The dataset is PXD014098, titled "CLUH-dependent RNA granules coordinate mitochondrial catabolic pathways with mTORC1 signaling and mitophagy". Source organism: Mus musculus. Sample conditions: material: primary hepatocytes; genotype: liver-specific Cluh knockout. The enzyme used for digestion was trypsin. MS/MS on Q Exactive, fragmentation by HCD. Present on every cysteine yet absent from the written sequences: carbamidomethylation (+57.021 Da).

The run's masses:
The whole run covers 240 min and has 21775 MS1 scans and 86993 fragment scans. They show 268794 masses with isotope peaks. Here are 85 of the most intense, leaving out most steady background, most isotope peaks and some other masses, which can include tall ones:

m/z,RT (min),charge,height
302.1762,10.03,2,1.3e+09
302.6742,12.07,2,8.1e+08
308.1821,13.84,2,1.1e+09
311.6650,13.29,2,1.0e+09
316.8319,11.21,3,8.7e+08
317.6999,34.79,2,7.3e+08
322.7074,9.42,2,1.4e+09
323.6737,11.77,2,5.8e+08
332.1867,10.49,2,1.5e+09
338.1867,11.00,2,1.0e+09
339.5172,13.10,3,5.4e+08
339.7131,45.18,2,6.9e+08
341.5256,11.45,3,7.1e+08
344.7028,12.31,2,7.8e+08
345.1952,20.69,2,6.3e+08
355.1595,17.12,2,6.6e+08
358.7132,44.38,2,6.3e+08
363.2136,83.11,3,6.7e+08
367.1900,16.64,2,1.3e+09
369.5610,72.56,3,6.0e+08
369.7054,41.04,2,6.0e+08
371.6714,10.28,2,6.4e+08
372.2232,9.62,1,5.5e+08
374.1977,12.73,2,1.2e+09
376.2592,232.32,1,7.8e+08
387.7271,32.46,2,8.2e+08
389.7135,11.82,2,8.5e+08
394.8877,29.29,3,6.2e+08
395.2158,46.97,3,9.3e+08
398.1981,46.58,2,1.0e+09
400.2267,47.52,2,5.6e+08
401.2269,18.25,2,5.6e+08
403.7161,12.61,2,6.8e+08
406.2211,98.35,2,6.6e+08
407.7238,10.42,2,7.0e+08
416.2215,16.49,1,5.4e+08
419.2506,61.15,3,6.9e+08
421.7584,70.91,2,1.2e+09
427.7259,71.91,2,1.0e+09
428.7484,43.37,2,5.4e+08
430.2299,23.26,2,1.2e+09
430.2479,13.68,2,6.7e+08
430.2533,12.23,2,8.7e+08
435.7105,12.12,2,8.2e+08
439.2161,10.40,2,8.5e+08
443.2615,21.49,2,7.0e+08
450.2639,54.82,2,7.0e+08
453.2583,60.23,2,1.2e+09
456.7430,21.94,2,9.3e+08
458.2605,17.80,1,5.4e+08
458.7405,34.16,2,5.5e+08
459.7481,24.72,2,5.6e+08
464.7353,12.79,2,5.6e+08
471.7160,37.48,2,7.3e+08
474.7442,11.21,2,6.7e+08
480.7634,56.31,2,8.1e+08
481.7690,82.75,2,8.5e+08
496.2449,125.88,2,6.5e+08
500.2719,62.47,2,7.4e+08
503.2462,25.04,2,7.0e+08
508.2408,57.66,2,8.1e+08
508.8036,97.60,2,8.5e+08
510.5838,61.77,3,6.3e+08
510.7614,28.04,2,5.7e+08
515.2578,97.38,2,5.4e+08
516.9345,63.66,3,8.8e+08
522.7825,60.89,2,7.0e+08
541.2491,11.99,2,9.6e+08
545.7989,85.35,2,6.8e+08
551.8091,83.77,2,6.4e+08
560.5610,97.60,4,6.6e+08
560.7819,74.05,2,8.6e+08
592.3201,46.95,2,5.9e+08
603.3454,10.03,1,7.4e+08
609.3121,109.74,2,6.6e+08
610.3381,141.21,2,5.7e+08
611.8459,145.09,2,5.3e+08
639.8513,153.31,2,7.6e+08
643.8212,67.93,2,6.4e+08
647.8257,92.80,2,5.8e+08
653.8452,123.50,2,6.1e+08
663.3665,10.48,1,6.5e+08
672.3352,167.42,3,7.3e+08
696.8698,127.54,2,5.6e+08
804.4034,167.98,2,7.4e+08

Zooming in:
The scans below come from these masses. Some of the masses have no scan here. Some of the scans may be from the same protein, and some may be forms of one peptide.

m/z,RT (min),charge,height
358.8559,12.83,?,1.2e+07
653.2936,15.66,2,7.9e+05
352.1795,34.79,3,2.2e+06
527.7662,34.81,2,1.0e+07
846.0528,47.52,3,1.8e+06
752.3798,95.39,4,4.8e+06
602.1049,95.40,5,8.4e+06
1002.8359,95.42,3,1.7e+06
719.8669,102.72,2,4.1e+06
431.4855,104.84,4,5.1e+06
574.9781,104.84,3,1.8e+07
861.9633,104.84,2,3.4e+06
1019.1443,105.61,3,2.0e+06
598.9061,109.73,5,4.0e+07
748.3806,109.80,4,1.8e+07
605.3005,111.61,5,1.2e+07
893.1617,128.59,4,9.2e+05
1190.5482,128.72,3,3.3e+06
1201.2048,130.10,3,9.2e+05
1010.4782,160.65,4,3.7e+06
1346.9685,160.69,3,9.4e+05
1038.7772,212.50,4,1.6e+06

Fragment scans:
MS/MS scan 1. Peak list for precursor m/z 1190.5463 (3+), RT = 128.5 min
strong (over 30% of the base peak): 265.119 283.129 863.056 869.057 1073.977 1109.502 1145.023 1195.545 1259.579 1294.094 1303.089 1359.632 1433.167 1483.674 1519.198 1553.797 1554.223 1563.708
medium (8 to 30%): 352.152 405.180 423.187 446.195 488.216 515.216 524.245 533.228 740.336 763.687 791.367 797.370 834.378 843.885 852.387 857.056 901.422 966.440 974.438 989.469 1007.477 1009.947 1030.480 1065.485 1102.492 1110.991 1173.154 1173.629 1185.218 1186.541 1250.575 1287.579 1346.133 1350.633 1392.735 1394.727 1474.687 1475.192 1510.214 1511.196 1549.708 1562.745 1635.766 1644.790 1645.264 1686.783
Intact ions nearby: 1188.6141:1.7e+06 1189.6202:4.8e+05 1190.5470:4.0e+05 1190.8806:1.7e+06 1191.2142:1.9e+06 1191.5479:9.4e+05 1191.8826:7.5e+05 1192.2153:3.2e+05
Sequence: RAMANCQAAQGQYVHTGSSGAAATQSLFTASYTY
Assignment confidence: very high
Source protein: Fructose-bisphosphate aldolase B (Aldob, Q91Y97)
Peak assignments: 265.119 = y2-H2O | 283.129 = y2 | 352.152 = int. SYT | 423.187 = int. TASY | 446.195 = y3 | 515.216 = y4-H2O | 533.228 = y4 | 834.378 = y7-H2O | 843.885 = b15²⁺ | 852.387 = y7 | 966.440 = b18²⁺ | 974.438 = b9 | 1009.947 = b19²⁺ | 1065.485 = b21-NH3²⁺ | 1073.977 = b21²⁺ | 1102.492 = b10 | 1109.502 = b22²⁺ | 1145.023 = b23²⁺ | 1186.541 = b24-H2O²⁺ | 1195.545 = b24²⁺ | 1250.575 = b25-H2O²⁺ | 1259.579 = b25²⁺ | 1287.579 = b12 | 1294.094 = b26-H2O²⁺ | 1303.089 = b26²⁺ | 1350.633 = b27-H2O²⁺ | 1359.632 = b27²⁺ | 1433.167 = b28²⁺ | 1474.687 = b29-H2O²⁺ | 1475.192 = b29-NH3²⁺ | 1483.674 = b29²⁺ | 1510.214 = b30-H2O²⁺ | 1519.198 = b30²⁺ | 1549.708 = b14 | 1554.223 = b31-NH3²⁺ | 1562.745 = b31²⁺ | 1635.766 = b32-NH3²⁺ | 1686.783 = b15

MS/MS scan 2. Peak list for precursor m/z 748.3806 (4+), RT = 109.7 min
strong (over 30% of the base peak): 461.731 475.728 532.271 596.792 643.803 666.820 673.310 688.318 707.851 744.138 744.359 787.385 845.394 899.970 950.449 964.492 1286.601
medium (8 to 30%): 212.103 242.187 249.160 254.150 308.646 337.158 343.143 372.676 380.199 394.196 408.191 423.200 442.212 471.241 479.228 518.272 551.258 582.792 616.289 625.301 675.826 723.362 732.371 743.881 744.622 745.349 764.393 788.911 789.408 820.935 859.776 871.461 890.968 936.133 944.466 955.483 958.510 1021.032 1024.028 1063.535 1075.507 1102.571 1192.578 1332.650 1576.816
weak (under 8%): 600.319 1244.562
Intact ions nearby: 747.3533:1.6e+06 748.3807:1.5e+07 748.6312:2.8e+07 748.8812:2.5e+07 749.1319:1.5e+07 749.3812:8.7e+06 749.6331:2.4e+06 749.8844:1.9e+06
Sequence: ALNDHHVYLEGTLLKPNMVTAGHACTK
Assignment confidence: very high
Source protein: Fructose-bisphosphate aldolase B (Aldob, Q91Y97)
Peak assignments: 212.103 = int. PN | 242.187 = int. LK | 308.646 = y5²⁺ | 337.158 = y6²⁺ | 343.143 = int. PNM | 372.676 = y7²⁺ | 394.196 = b7²⁺ | 408.191 = y3 | 423.200 = y8²⁺ | 442.212 = int. PNMV | 471.241 = int. KPNM | 475.728 = b8²⁺ | 479.228 = y4 | 532.271 = b9²⁺ | 551.258 = b5 | 596.792 = b10²⁺ | 600.319 = y17³⁺ | 616.289 = y5 | 625.301 = b11²⁺ | 643.803 = y12²⁺ | 666.820 = b12-H2O²⁺ | 673.310 = y6 | 675.826 = b12²⁺ | 688.318 = b6 | 707.851 = y13²⁺ | 723.362 = b13-H2O²⁺ | 732.371 = b13²⁺ | 743.881 = precursor-H2O⁴⁺ | 744.138 = precursor-H2O⁴⁺ 13C | 764.393 = y14²⁺ | 787.385 = b7 | 788.911 = b14²⁺ | 789.408 = b14²⁺ 13C | 820.935 = y15²⁺ | 845.394 = y8 | 859.776 = y23³⁺ | 871.461 = y16²⁺ | 890.968 = y17-H2O²⁺ | 899.970 = y17²⁺ | 936.133 = y25³⁺ | 944.466 = y9 | 950.449 = b8 | 955.483 = y18-H2O²⁺ | 958.510 = b17²⁺ | 964.492 = y18²⁺ | 1021.032 = y19²⁺ | 1024.028 = b18²⁺ | 1063.535 = b9 | 1075.507 = y10 | 1102.571 = y20²⁺ | 1192.578 = b10 | 1286.601 = y12 | 1576.816 = b14

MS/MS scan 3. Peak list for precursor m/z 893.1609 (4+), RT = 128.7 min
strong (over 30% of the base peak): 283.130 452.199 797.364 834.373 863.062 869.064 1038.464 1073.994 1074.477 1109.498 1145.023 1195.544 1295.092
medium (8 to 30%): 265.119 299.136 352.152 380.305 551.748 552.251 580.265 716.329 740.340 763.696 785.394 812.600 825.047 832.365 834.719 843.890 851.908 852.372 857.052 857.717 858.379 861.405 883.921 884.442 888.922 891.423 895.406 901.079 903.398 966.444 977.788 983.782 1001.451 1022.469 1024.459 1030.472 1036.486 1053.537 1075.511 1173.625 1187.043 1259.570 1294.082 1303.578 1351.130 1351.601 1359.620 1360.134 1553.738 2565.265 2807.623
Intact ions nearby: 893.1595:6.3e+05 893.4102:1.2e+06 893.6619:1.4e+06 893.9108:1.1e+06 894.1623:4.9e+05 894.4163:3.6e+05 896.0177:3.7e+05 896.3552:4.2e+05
Same neutral mass as scan 1, in a different charge state and at about the same time. Shared peaks include scan 1's b21²⁺, b22²⁺, b23²⁺, b24²⁺, b25²⁺, b27²⁺, y2 and y7.
Sequence: RAMANCQAAQGQYVHTGSSGAAATQSLFTASYTY
Assignment confidence: high
Source protein: Fructose-bisphosphate aldolase B (Aldob, Q91Y97)
Peak assignments: 265.119 = y2-H2O | 283.130 = y2 | 352.152 = int. SYT | 452.199 = b8²⁺ | 551.748 = b10²⁺ | 580.265 = b11²⁺ | 716.329 = b21³⁺ | 797.364 = b24³⁺ | 832.365 = b7 | 834.373 = y7-H2O | 843.890 = b15²⁺ | 852.372 = y7 | 869.064 = b26³⁺ | 903.398 = b8 | 966.444 = b18²⁺ | 1001.451 = b19-NH3²⁺ | 1038.464 = b20²⁺ | 1073.994 = b21²⁺ | 1109.498 = b22²⁺ | 1145.023 = b23²⁺ | 1187.043 = b24-NH3²⁺ | 1195.544 = b24²⁺ | 1259.570 = b25²⁺ | 1294.082 = b26-H2O²⁺ | 1351.130 = b27-NH3²⁺ | 1359.620 = b27²⁺ | 1553.738 = b31-H2O²⁺

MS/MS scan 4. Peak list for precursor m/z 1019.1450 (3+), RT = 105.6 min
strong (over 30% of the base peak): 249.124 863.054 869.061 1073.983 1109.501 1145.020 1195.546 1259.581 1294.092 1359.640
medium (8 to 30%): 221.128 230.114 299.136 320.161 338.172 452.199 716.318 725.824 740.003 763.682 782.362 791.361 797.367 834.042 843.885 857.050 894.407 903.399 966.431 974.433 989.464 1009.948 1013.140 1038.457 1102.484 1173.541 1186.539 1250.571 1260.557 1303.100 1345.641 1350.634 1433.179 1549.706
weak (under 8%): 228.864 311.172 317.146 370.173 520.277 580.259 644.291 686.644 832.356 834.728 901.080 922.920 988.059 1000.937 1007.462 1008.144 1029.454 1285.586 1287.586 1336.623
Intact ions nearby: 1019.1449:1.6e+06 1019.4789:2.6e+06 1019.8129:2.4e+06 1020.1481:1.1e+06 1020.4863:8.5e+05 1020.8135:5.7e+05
Against scan 3, the neutral mass is about 514.20 Da lighter. Shared peaks include that scan's b18²⁺, b20²⁺, b21²⁺, b22²⁺, b23²⁺, b24²⁺, b25²⁺ and b27²⁺. Moved by the same mass: scan 3's y7 to 338.172 (y3 here).
Sequence: RAMANCQAAQGQYVHTGSSGAAATQSLFTA
Assignment confidence: very high
Source protein: Fructose-bisphosphate aldolase B (Aldob, Q91Y97)
Peak assignments: 221.128 = int. FT-CO | 230.114 = int. TQ | 249.124 = int. FT | 299.136 = int. TQS-H2O | 317.146 = int. TQS | 320.161 = y3-H2O | 338.172 = y3 | 452.199 = b8²⁺ | 520.277 = y5-H2O | 580.259 = b11²⁺ | 644.291 = b12²⁺ | 725.824 = b13²⁺ | 832.356 = b7 | 843.885 = b15²⁺ | 894.407 = b16²⁺ | 903.399 = b8 | 922.920 = b17²⁺ | 966.431 = b18²⁺ | 974.433 = b9 | 1000.937 = b19-H2O²⁺ | 1009.948 = b19²⁺ | 1013.140 = precursor-H2O³⁺ | 1029.454 = b20-H2O²⁺ | 1038.457 = b20²⁺ | 1073.983 = b21²⁺ | 1102.484 = b10 | 1109.501 = b22²⁺ | 1145.020 = b23²⁺ | 1186.539 = b24-H2O²⁺ | 1195.546 = b24²⁺ | 1250.571 = b25-H2O²⁺ | 1259.581 = b25²⁺ | 1287.586 = b12 | 1294.092 = b26-H2O²⁺ | 1303.100 = b26²⁺ | 1350.634 = b27-H2O²⁺ | 1359.640 = b27²⁺ | 1433.179 = b28²⁺ | 1549.706 = b14

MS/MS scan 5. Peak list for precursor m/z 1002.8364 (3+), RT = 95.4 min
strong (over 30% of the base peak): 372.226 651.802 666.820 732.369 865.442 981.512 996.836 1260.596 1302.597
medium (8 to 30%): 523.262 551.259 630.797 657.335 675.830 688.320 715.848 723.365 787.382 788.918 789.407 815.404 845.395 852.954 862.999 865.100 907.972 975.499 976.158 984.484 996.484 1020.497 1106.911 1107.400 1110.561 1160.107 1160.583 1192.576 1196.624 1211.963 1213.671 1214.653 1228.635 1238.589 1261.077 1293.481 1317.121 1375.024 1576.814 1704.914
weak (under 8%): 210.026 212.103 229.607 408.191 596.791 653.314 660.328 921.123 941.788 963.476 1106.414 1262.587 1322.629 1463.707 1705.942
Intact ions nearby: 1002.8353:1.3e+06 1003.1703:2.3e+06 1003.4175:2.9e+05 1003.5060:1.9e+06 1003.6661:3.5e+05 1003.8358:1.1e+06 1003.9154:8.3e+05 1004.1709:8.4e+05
Against scan 2, the neutral mass is about 15.99 Da heavier. The peaks in common include that scan's b10, b10²⁺, b12²⁺, b13²⁺, b14, b14²⁺, y3 and y8. Moved by the same mass, divided by the ion's charge: that scan's y12 to 1302.597, y12²⁺ to 651.802, y13²⁺ to 715.848, y17²⁺ to 907.972, y20²⁺ to 1110.561.
Sequence: ALNDHHVYLEGTLLKPNM[Oxidation]VTAGHACTK
Assignment confidence: high
Source protein: Fructose-bisphosphate aldolase B (Aldob, Q91Y97)
Peak assignments: 212.103 = int. PN | 408.191 = y3 | 523.262 = b9-H2O²⁺ | 551.259 = b5 | 596.791 = b10²⁺ | 651.802 = y12²⁺ | 666.820 = b12-H2O²⁺ | 675.830 = b12²⁺ | 688.320 = b6 | 715.848 = y13²⁺ | 723.365 = b13-H2O²⁺ | 732.369 = b13²⁺ | 787.382 = b7 | 788.918 = b14²⁺ | 845.395 = y8 | 852.954 = b15²⁺ | 907.972 = y17²⁺ | 963.476 = y18-H2O²⁺ | 981.512 = precursor-CH4SO³⁺ | 996.836 = precursor-H2O³⁺ | 1110.561 = y20²⁺ | 1160.107 = y21²⁺ | 1192.576 = b10 | 1196.624 = y22-CH4SO²⁺ | 1228.635 = y22²⁺ | 1302.597 = y12 | 1576.814 = b14 | 1704.914 = b15

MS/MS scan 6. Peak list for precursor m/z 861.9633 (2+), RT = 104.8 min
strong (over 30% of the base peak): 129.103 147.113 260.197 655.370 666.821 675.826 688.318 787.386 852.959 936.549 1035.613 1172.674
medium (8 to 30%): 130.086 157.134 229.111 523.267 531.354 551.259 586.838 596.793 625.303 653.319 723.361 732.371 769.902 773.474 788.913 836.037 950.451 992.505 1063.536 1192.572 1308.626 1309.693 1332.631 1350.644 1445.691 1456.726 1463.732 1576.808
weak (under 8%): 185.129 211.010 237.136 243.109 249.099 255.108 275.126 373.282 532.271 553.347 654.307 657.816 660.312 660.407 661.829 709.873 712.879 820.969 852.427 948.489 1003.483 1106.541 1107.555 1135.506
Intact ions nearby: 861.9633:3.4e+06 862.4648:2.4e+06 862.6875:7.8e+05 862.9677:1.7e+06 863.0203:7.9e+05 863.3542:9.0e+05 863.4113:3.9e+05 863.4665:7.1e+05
Relative to scan 2, this peptide measures about 1267.58 Da lighter. The peaks in common include that scan's b9²⁺, b10, b10²⁺, b11²⁺, b12²⁺, b13²⁺, b14 and b14²⁺.
Sequence: ALNDHHVYLEGTLLK
Assignment confidence: very high
Source protein: Fructose-bisphosphate aldolase B (Aldob, Q91Y97)
Peak assignments: 129.103 = y1-H2O | 130.086 = y1-NH3 | 147.113 = y1 | 157.134 = a2 | 185.129 = b2 | 237.136 = int. HV | 260.197 = y2 | 275.126 = int. HH | 373.282 = y3 | 523.267 = b9-H2O²⁺ | 531.354 = y5 | 532.271 = b9²⁺ | 551.259 = b5 | 586.838 = y10²⁺ | 596.793 = b10²⁺ | 625.303 = b11²⁺ | 655.370 = y11²⁺ | 666.821 = b12-H2O²⁺ | 675.826 = b12²⁺ | 688.318 = b6 | 712.879 = y12²⁺ | 723.361 = b13-H2O²⁺ | 732.371 = b13²⁺ | 769.902 = y13²⁺ | 773.474 = y7 | 787.386 = b7 | 788.913 = b14²⁺ | 852.959 = precursor-H2O²⁺ | 936.549 = y8 | 950.451 = b8 | 1035.613 = y9 | 1063.536 = b9 | 1172.674 = y10 | 1192.572 = b10 | 1332.631 = b12-H2O | 1350.644 = b12 | 1463.732 = b13 | 1576.808 = b14

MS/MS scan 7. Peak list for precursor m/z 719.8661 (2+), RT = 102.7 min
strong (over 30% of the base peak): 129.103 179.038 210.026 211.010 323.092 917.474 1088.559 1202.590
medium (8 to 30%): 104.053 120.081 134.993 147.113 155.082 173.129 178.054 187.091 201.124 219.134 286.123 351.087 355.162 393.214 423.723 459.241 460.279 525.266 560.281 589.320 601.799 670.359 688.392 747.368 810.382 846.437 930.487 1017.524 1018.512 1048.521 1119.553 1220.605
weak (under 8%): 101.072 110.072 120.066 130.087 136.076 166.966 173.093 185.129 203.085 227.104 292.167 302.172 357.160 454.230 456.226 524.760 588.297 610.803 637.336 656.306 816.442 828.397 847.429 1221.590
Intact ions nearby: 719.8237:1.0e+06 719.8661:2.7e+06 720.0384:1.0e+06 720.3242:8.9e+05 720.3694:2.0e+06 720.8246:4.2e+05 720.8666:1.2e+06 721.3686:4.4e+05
Sequence: KYTPEQVAMATVT
Assignment confidence: very high
Source protein: Fructose-bisphosphate aldolase B (Aldob, Q91Y97)
Peak assignments: 101.072 = Q immonium | 104.053 = M immonium | 120.066 = y1 | 136.076 = Y immonium | 201.124 = y2-H2O | 219.134 = y2 | 292.167 = b2 | 302.172 = y3-H2O | 355.162 = int. PEQ | 393.214 = b3 | 423.723 = b7²⁺ | 454.230 = int. PEQV | 459.241 = b8²⁺ | 524.760 = b9²⁺ | 525.266 = int. PEQVA | 560.281 = b10²⁺ | 601.799 = b11-H2O²⁺ | 610.803 = b11²⁺ | 656.306 = int. PEQVAM | 747.368 = b6 | 846.437 = b7 | 917.474 = b8 | 1048.521 = b9 | 1119.553 = b10 | 1202.590 = b11-H2O | 1220.605 = b11

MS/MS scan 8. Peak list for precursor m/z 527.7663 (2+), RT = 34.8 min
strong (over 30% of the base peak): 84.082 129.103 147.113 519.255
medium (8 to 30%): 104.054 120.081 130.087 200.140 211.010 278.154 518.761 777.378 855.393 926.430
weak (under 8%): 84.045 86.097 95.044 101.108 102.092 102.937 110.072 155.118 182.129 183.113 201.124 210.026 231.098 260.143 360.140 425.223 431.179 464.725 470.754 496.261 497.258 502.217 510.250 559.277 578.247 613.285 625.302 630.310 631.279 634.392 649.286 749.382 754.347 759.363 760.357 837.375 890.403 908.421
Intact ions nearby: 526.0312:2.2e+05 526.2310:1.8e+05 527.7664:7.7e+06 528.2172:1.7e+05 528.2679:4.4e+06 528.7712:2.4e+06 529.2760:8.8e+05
Sequence: KATQ[Deamidated]EAFMK
Assignment confidence: very high
Source protein: Fructose-bisphosphate aldolase B (Aldob, Q91Y97)
Peak assignments: 84.045 = E-H2O immonium | 84.082 = K-NH3 immonium | 101.108 = a1 | 104.054 = M immonium | 120.081 = F immonium | 129.103 = y1-H2O | 130.087 = y1-NH3 | 147.113 = y1 | 182.129 = b2-H2O | 183.113 = b2-NH3 | 200.140 = b2 | 231.098 = int. TQ[Deamidated] | 260.143 = y2-H2O | 278.154 = y2 | 360.140 = int. TQ[Deamidated]E | 425.223 = y3 | 431.179 = int. ATQ[Deamidated]E | 496.261 = y4 | 518.761 = precursor-H2O²⁺ | 519.255 = precursor-NH3²⁺ | 559.277 = b5 | 613.285 = b6-NH3 | 625.302 = y5 | 630.310 = b6 | 749.382 = a7 | 754.347 = y6 | 759.363 = b7-H2O | 760.357 = b7-NH3 | 777.378 = b7 | 855.393 = y7 | 890.403 = b8-H2O | 908.421 = b8 | 926.430 = y8

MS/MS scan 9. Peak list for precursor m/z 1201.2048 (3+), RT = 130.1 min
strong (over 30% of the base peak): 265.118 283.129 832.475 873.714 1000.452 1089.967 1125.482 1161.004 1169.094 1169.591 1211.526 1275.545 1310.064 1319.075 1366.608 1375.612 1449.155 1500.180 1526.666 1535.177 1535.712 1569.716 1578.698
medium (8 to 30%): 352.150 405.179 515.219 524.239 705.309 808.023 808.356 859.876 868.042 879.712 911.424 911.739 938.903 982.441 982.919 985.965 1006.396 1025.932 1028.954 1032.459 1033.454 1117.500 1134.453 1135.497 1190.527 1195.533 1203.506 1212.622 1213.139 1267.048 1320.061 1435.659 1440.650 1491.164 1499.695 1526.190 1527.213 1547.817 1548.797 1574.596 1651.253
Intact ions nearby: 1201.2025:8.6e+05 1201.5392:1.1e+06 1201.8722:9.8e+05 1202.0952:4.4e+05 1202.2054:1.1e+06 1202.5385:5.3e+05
Sequence: unknown

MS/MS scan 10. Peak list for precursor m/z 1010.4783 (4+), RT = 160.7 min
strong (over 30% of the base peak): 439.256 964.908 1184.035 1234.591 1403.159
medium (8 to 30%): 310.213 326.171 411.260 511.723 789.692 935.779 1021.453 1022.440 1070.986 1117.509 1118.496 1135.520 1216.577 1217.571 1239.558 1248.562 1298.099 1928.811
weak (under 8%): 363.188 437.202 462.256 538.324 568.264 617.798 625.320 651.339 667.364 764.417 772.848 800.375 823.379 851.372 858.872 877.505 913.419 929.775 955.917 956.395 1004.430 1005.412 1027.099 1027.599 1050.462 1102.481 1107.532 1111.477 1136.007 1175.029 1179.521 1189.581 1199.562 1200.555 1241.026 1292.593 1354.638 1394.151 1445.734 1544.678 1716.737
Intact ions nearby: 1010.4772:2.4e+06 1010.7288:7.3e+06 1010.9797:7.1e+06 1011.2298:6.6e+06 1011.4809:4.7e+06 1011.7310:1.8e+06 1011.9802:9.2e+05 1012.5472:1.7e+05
Sequence: YASICQQNGLVPIVEPEVLPDGDHDLEHCQYVSEK
Assignment confidence: very high
Source protein: Fructose-bisphosphate aldolase B (Aldob, Q91Y97)
Peak assignments: 310.213 = int. LVP | 326.171 = int. VEP | 363.188 = y3 | 439.256 = int. PIVE | 462.256 = y4 | 625.320 = y5 | 651.339 = int. PEVLPD | 772.848 = y12²⁺ | 789.692 = y20³⁺ | 823.379 = a7 | 851.372 = b7 | 858.872 = y14²⁺ | 913.419 = y7 | 935.779 = y24³⁺ | 955.917 = y16-H2O²⁺ | 956.395 = y16-NH3²⁺ | 964.908 = y16²⁺ | 1004.430 = b9-H2O | 1005.412 = b9-NH3 | 1021.453 = y17²⁺ | 1022.440 = b9 | 1050.462 = y8 | 1070.986 = y18²⁺ | 1107.532 = a10 | 1117.509 = b10-H2O | 1118.496 = b10-NH3 | 1135.520 = b10 | 1175.029 = y20-H2O²⁺ | 1179.521 = y9 | 1184.035 = y20²⁺ | 1216.577 = b11-H2O | 1217.571 = b11-NH3 | 1234.591 = b11 | 1239.558 = y21-H2O²⁺ | 1248.562 = y21²⁺ | 1292.593 = y10 | 1298.099 = y22²⁺ | 1354.638 = y23²⁺ | 1394.151 = y24-H2O²⁺ | 1403.159 = y24²⁺ | 1544.678 = y12 | 1716.737 = y14 | 1928.811 = y16

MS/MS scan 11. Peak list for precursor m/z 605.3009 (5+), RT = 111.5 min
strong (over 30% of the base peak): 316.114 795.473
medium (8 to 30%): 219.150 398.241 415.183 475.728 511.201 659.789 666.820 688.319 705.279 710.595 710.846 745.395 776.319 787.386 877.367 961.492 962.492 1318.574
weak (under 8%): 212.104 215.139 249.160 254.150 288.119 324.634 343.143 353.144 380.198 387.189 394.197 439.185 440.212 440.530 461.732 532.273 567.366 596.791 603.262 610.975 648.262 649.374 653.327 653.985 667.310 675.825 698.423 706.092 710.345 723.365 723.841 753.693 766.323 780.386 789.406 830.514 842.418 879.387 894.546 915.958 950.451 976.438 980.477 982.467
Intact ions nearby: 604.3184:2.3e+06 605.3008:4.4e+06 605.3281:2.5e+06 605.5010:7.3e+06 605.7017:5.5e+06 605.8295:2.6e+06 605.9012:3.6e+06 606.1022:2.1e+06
Sequence: ALNDHHVYLEGTLLKP[Oxidation]NM[Oxidation]VTAGHACTK
Assignment confidence: very low
Alternatives: ALNDHHVYLEGTLLKPNM[Oxidation]VTAGH[Oxidation]ACTK (very low)
The doubt is over which residue is modified.
Source protein: Fructose-bisphosphate aldolase B (Aldob, Q91Y97), if the peptide is right
Peak assignments for the leading candidate: 288.119 = int. EGT | 394.197 = b7²⁺ | 475.728 = b8²⁺ | 532.273 = b9²⁺ | 596.791 = b10²⁺ | 603.262 = y11²⁺ | 610.975 = y17³⁺ | 653.985 = y18³⁺ | 659.789 = y12²⁺ | 666.820 = b12-H2O²⁺ | 667.310 = b12-NH3²⁺ | 675.825 = b12²⁺ | 688.319 = b6 | 723.365 = b13-H2O²⁺ | 723.841 = y13²⁺ | 780.386 = y14²⁺ | 787.386 = b7 | 915.958 = y17²⁺ | 950.451 = b8 | 980.477 = y18²⁺ | 1318.574 = y12

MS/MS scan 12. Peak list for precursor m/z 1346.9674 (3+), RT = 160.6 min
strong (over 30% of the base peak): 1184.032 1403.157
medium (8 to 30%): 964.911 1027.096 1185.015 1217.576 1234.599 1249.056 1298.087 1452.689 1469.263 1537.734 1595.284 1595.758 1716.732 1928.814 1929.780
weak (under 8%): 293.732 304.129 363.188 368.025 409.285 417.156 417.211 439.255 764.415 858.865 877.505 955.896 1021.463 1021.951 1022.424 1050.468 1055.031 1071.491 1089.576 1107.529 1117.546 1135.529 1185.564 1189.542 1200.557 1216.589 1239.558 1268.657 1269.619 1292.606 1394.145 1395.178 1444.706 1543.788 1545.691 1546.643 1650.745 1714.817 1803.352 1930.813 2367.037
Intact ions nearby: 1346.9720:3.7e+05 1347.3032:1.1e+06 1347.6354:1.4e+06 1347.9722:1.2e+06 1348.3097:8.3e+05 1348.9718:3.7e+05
Same neutral mass as scan 10, at another charge and at about the same time. Shared peaks include scan 10's y14, y14²⁺, y16, y16²⁺, y17²⁺, y20²⁺, y22²⁺ and y24²⁺.
Sequence: YASICQQNGLVPIVEPEVLPDGDHDLEHCQYVSEK
Assignment confidence: high
Source protein: Fructose-bisphosphate aldolase B (Aldob, Q91Y97)
Peak assignments: 304.129 = b3-H2O | 363.188 = y3 | 417.156 = int. CQQ | 417.211 = b4-H2O | 439.255 = int. PIVE | 858.865 = y14²⁺ | 955.896 = y16-H2O²⁺ | 964.911 = y16²⁺ | 1021.463 = y17²⁺ | 1022.424 = b9 | 1050.468 = y8 | 1107.529 = a10 | 1135.529 = b10 | 1184.032 = y20²⁺ | 1216.589 = b11-H2O | 1217.576 = b11-NH3 | 1234.599 = b11 | 1239.558 = y21-H2O²⁺ | 1292.606 = y10 | 1298.087 = y22²⁺ | 1394.145 = y24-H2O²⁺ | 1403.157 = y24²⁺ | 1444.706 = b13 | 1452.689 = y25²⁺ | 1537.734 = y27²⁺ | 1543.788 = b14 | 1716.732 = y14 | 1928.814 = y16 | 2367.037 = y20

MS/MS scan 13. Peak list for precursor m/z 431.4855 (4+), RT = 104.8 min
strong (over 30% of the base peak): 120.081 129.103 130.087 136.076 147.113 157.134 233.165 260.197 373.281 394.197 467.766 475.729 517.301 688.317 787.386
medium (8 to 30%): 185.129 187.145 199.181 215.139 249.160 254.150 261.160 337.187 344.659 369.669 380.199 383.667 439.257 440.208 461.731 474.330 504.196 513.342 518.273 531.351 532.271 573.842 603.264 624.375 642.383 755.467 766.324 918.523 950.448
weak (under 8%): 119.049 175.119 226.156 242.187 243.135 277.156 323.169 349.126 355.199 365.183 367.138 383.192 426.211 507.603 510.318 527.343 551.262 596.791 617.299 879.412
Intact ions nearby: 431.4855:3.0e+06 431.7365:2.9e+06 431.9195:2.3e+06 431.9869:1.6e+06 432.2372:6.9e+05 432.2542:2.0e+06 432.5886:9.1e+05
Same neutral mass as scan 6, in a different charge state and at about the same time. Recurring here: scan 6's b7, b8, b9²⁺, b10²⁺, y1, y2, y3 and y5.
Sequence: ALNDHHVYLEGTLLK
Assignment confidence: very high
Source protein: Fructose-bisphosphate aldolase B (Aldob, Q91Y97)
Peak assignments: 129.103 = y1-H2O | 130.087 = y1-NH3 | 136.076 = Y immonium | 147.113 = y1 | 157.134 = a2 | 185.129 = b2 | 187.145 = y3²⁺ | 215.139 = int. TL | 242.187 = y2-H2O | 243.135 = int. LE | 249.160 = int. YL-CO | 260.197 = y2 | 277.156 = int. YL | 344.659 = b6²⁺ | 367.138 = int. NDH | 373.281 = y3 | 394.197 = b7²⁺ | 474.330 = y4 | 475.729 = b8²⁺ | 504.196 = int. NDHH | 513.342 = y5-H2O | 531.351 = y5 | 532.271 = b9²⁺ | 551.262 = b5 | 596.791 = b10²⁺ | 642.383 = y6-H2O | 688.317 = b6 | 755.467 = y7-H2O | 787.386 = b7 | 918.523 = y8-H2O | 950.448 = b8

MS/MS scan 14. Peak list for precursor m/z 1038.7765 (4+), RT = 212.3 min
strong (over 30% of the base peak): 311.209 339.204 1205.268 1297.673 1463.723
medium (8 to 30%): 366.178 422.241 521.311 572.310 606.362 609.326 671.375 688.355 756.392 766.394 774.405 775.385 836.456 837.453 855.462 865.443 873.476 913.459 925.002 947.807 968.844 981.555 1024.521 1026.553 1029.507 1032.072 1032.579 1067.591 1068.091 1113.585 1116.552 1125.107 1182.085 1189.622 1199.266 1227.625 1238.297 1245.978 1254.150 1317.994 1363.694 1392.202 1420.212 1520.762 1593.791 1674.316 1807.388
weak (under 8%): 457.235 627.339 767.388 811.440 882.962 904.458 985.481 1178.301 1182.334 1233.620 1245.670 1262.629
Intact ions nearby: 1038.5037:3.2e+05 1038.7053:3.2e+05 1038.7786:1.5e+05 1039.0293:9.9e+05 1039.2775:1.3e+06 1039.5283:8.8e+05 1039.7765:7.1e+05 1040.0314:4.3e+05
Sequence: TVPAAVPGICFLSGGMSEEDATLNLNAINRCPLPRPWK
Assignment confidence: high
Source protein: Fructose-bisphosphate aldolase B (Aldob, Q91Y97)
Peak assignments: 339.204 = int. VPAA | 422.241 = b5-H2O | 521.311 = b6-H2O | 688.355 = int. PGICFL | 811.440 = y13²⁺ | 865.443 = y22³⁺ | 925.002 = y15²⁺ | 981.555 = y16²⁺ | 1032.072 = y17²⁺ | 1032.579 = y17²⁺ 13C | 1067.591 = y18²⁺ | 1068.091 = y18²⁺ 13C | 1113.585 = b11 | 1125.107 = y19²⁺ | 1189.622 = y20²⁺ | 1205.268 = y32³⁺ | 1238.297 = y33³⁺ | 1254.150 = y21²⁺ | 1297.673 = y22²⁺ | 1317.994 = y36³⁺ | 1420.212 = y25²⁺ | 1463.723 = y26²⁺ | 1593.791 = y28²⁺ | 1807.388 = y32²⁺

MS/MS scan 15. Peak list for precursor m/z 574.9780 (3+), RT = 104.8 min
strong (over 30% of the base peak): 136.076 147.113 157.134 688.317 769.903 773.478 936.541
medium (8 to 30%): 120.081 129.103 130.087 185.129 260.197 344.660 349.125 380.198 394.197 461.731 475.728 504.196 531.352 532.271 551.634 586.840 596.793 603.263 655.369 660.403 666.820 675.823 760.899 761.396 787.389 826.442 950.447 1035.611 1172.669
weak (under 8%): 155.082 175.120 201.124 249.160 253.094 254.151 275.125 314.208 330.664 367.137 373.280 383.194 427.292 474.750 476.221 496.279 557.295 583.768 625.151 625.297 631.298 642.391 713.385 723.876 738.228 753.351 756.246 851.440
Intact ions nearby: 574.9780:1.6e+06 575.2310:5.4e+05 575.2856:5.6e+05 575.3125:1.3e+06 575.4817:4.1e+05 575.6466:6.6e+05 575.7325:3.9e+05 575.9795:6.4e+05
The same neutral mass as scan 6, at another charge and at about the same time. The peaks in common include scan 6's y5, y7, y8, y9, y10, y10²⁺, y11²⁺ and y13²⁺.
Sequence: ALNDHHVYLEGTLLK
Assignment confidence: very high
Source protein: Fructose-bisphosphate aldolase B (Aldob, Q91Y97)
Peak assignments: 129.103 = y1-H2O | 130.087 = y1-NH3 | 136.076 = Y immonium | 147.113 = y1 | 157.134 = a2 | 185.129 = b2 | 253.094 = int. DH | 260.197 = y2 | 275.125 = int. HH | 344.660 = b6²⁺ | 367.137 = int. NDH | 373.280 = y3 | 394.197 = b7²⁺ | 475.728 = b8²⁺ | 504.196 = int. NDHH | 531.352 = y5 | 532.271 = b9²⁺ | 586.840 = y10²⁺ | 596.793 = b10²⁺ | 625.297 = b11²⁺ | 655.369 = y11²⁺ | 666.820 = b12-H2O²⁺ | 675.823 = b12²⁺ | 688.317 = b6 | 760.899 = y13-H2O²⁺ | 761.396 = y13-NH3²⁺ | 769.903 = y13²⁺ | 773.478 = y7 | 787.389 = b7 | 826.442 = y14²⁺ | 936.541 = y8 | 950.447 = b8 | 1035.611 = y9 | 1172.669 = y10

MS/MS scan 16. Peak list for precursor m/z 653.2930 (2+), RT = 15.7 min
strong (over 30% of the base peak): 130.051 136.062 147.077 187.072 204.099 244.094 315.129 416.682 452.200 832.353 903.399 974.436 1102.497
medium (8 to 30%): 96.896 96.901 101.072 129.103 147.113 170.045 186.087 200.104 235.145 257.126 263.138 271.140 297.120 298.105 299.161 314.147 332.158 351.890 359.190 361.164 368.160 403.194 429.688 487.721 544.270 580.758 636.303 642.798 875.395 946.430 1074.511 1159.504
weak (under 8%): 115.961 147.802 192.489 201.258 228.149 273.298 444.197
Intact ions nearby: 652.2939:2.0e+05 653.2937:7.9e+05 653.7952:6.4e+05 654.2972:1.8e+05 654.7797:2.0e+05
Relative to scan 4, the neutral mass is about 1749.84 Da lighter. Shared peaks include that scan's b7, b8, b8²⁺, b9 and b10.
Sequence: RAMANCQAAQGQ
Assignment confidence: very high
Source protein: Fructose-bisphosphate aldolase B (Aldob, Q91Y97)
Peak assignments: 101.072 = Q immonium | 130.051 = y1-NH3 | 147.077 = y1 | 186.087 = y2-H2O | 187.072 = y2-NH3 | 200.104 = int. QA | 204.099 = y2 | 228.149 = b2 | 257.126 = int. AQG | 271.140 = int. QAA | 314.147 = y3-H2O | 315.129 = y3-NH3 | 332.158 = y3 | 359.190 = b3 | 403.194 = y4 | 416.682 = b7²⁺ | 452.200 = b8²⁺ | 487.721 = b9²⁺ | 544.270 = b5 | 832.353 = b7 | 903.399 = b8 | 974.436 = b9 | 1102.497 = b10 | 1159.504 = b11

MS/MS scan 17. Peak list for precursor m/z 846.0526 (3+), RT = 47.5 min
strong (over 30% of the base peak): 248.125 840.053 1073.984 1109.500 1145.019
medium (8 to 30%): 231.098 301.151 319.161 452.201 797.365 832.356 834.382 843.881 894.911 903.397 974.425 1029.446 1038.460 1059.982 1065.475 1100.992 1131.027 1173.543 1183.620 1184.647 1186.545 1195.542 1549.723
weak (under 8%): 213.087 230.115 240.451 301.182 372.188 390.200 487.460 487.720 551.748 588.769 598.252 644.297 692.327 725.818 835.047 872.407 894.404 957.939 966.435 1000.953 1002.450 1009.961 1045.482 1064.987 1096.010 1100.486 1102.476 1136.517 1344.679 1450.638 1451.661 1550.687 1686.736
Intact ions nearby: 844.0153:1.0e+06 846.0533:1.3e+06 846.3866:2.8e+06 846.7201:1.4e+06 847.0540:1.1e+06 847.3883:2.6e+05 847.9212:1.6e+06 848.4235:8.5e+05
Against scan 4, the neutral mass is about 519.28 Da lighter. Recurring here: scan 4's b16²⁺, b18²⁺, b19²⁺, b20²⁺, b21²⁺, b22²⁺, b23²⁺ and b24²⁺.
Sequence: RAMANCQAAQGQYVHTGSSGAAATQ
Assignment confidence: very high
Source protein: Fructose-bisphosphate aldolase B (Aldob, Q91Y97)
Peak assignments: 230.115 = y2-H2O | 231.098 = y2-NH3 | 248.125 = y2 | 301.151 = y3-H2O | 319.161 = y3 | 372.188 = y4-H2O | 390.200 = y4 | 452.201 = b8²⁺ | 487.720 = b9²⁺ | 551.748 = b10²⁺ | 644.297 = b12²⁺ | 692.327 = y8 | 725.818 = b13²⁺ | 832.356 = b7 | 840.053 = precursor-H2O³⁺ | 843.881 = b15²⁺ | 894.404 = b16²⁺ | 903.397 = b8 | 957.939 = b18-NH3²⁺ | 966.435 = b18²⁺ | 974.425 = b9 | 1000.953 = b19-H2O²⁺ | 1009.961 = b19²⁺ | 1029.446 = b20-H2O²⁺ | 1038.460 = b20²⁺ | 1064.987 = b21-H2O²⁺ | 1065.475 = b21-NH3²⁺ | 1073.984 = b21²⁺ | 1100.486 = b22-H2O²⁺ | 1100.992 = b22-NH3²⁺ | 1102.476 = b10 | 1109.500 = b22²⁺ | 1136.517 = b23-NH3²⁺ | 1145.019 = b23²⁺ | 1186.545 = b24-H2O²⁺ | 1195.542 = b24²⁺ | 1450.638 = b13 | 1549.723 = b14 | 1686.736 = b15

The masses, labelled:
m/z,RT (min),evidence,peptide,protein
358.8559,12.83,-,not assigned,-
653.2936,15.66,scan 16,RAMANCQAAQGQ,Aldob
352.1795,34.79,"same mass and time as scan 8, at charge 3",KATQ[Deamidated]EAFMK,Aldob
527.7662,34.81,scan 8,KATQ[Deamidated]EAFMK,Aldob
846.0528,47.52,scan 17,RAMANCQAAQGQYVHTGSSGAAATQ,Aldob
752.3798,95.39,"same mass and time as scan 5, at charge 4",ALNDHHVYLEGTLLKPNM[Oxidation]VTAGHACTK,Aldob
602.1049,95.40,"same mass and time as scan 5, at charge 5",ALNDHHVYLEGTLLKPNM[Oxidation]VTAGHACTK,Aldob
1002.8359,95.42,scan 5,ALNDHHVYLEGTLLKPNM[Oxidation]VTAGHACTK,Aldob
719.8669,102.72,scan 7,KYTPEQVAMATVT,Aldob
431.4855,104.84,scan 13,ALNDHHVYLEGTLLK,Aldob
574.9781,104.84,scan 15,ALNDHHVYLEGTLLK,Aldob
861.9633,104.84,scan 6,ALNDHHVYLEGTLLK,Aldob
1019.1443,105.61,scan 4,RAMANCQAAQGQYVHTGSSGAAATQSLFTA,Aldob
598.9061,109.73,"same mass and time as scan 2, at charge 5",ALNDHHVYLEGTLLKPNMVTAGHACTK,Aldob
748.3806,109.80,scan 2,ALNDHHVYLEGTLLKPNMVTAGHACTK,Aldob
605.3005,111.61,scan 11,ALNDHHVYLEGTLLKP[Oxidation]NM[Oxidation]VTAGHACTK (only a guess),"Aldob, if the peptide is right"
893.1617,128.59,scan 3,RAMANCQAAQGQYVHTGSSGAAATQSLFTASYTY,Aldob
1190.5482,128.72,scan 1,RAMANCQAAQGQYVHTGSSGAAATQSLFTASYTY,Aldob
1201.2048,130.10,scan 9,not assigned,-
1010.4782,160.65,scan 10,YASICQQNGLVPIVEPEVLPDGDHDLEHCQYVSEK,Aldob
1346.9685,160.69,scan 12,YASICQQNGLVPIVEPEVLPDGDHDLEHCQYVSEK,Aldob
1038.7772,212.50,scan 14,TVPAAVPGICFLSGGMSEEDATLNLNAINRCPLPRPWK,Aldob

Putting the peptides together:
- Scans 1, 2, 3, 4, 5, 6, 7, 8, 10, 12, 13, 14, 15, 16 and 17: 10 peptides of Fructose-bisphosphate aldolase B (Aldob, Q91Y97). These scans cover residues 174-208, 216-255, 260-297 and 322-364 of its 364 residues. Scan 11 may belong here too.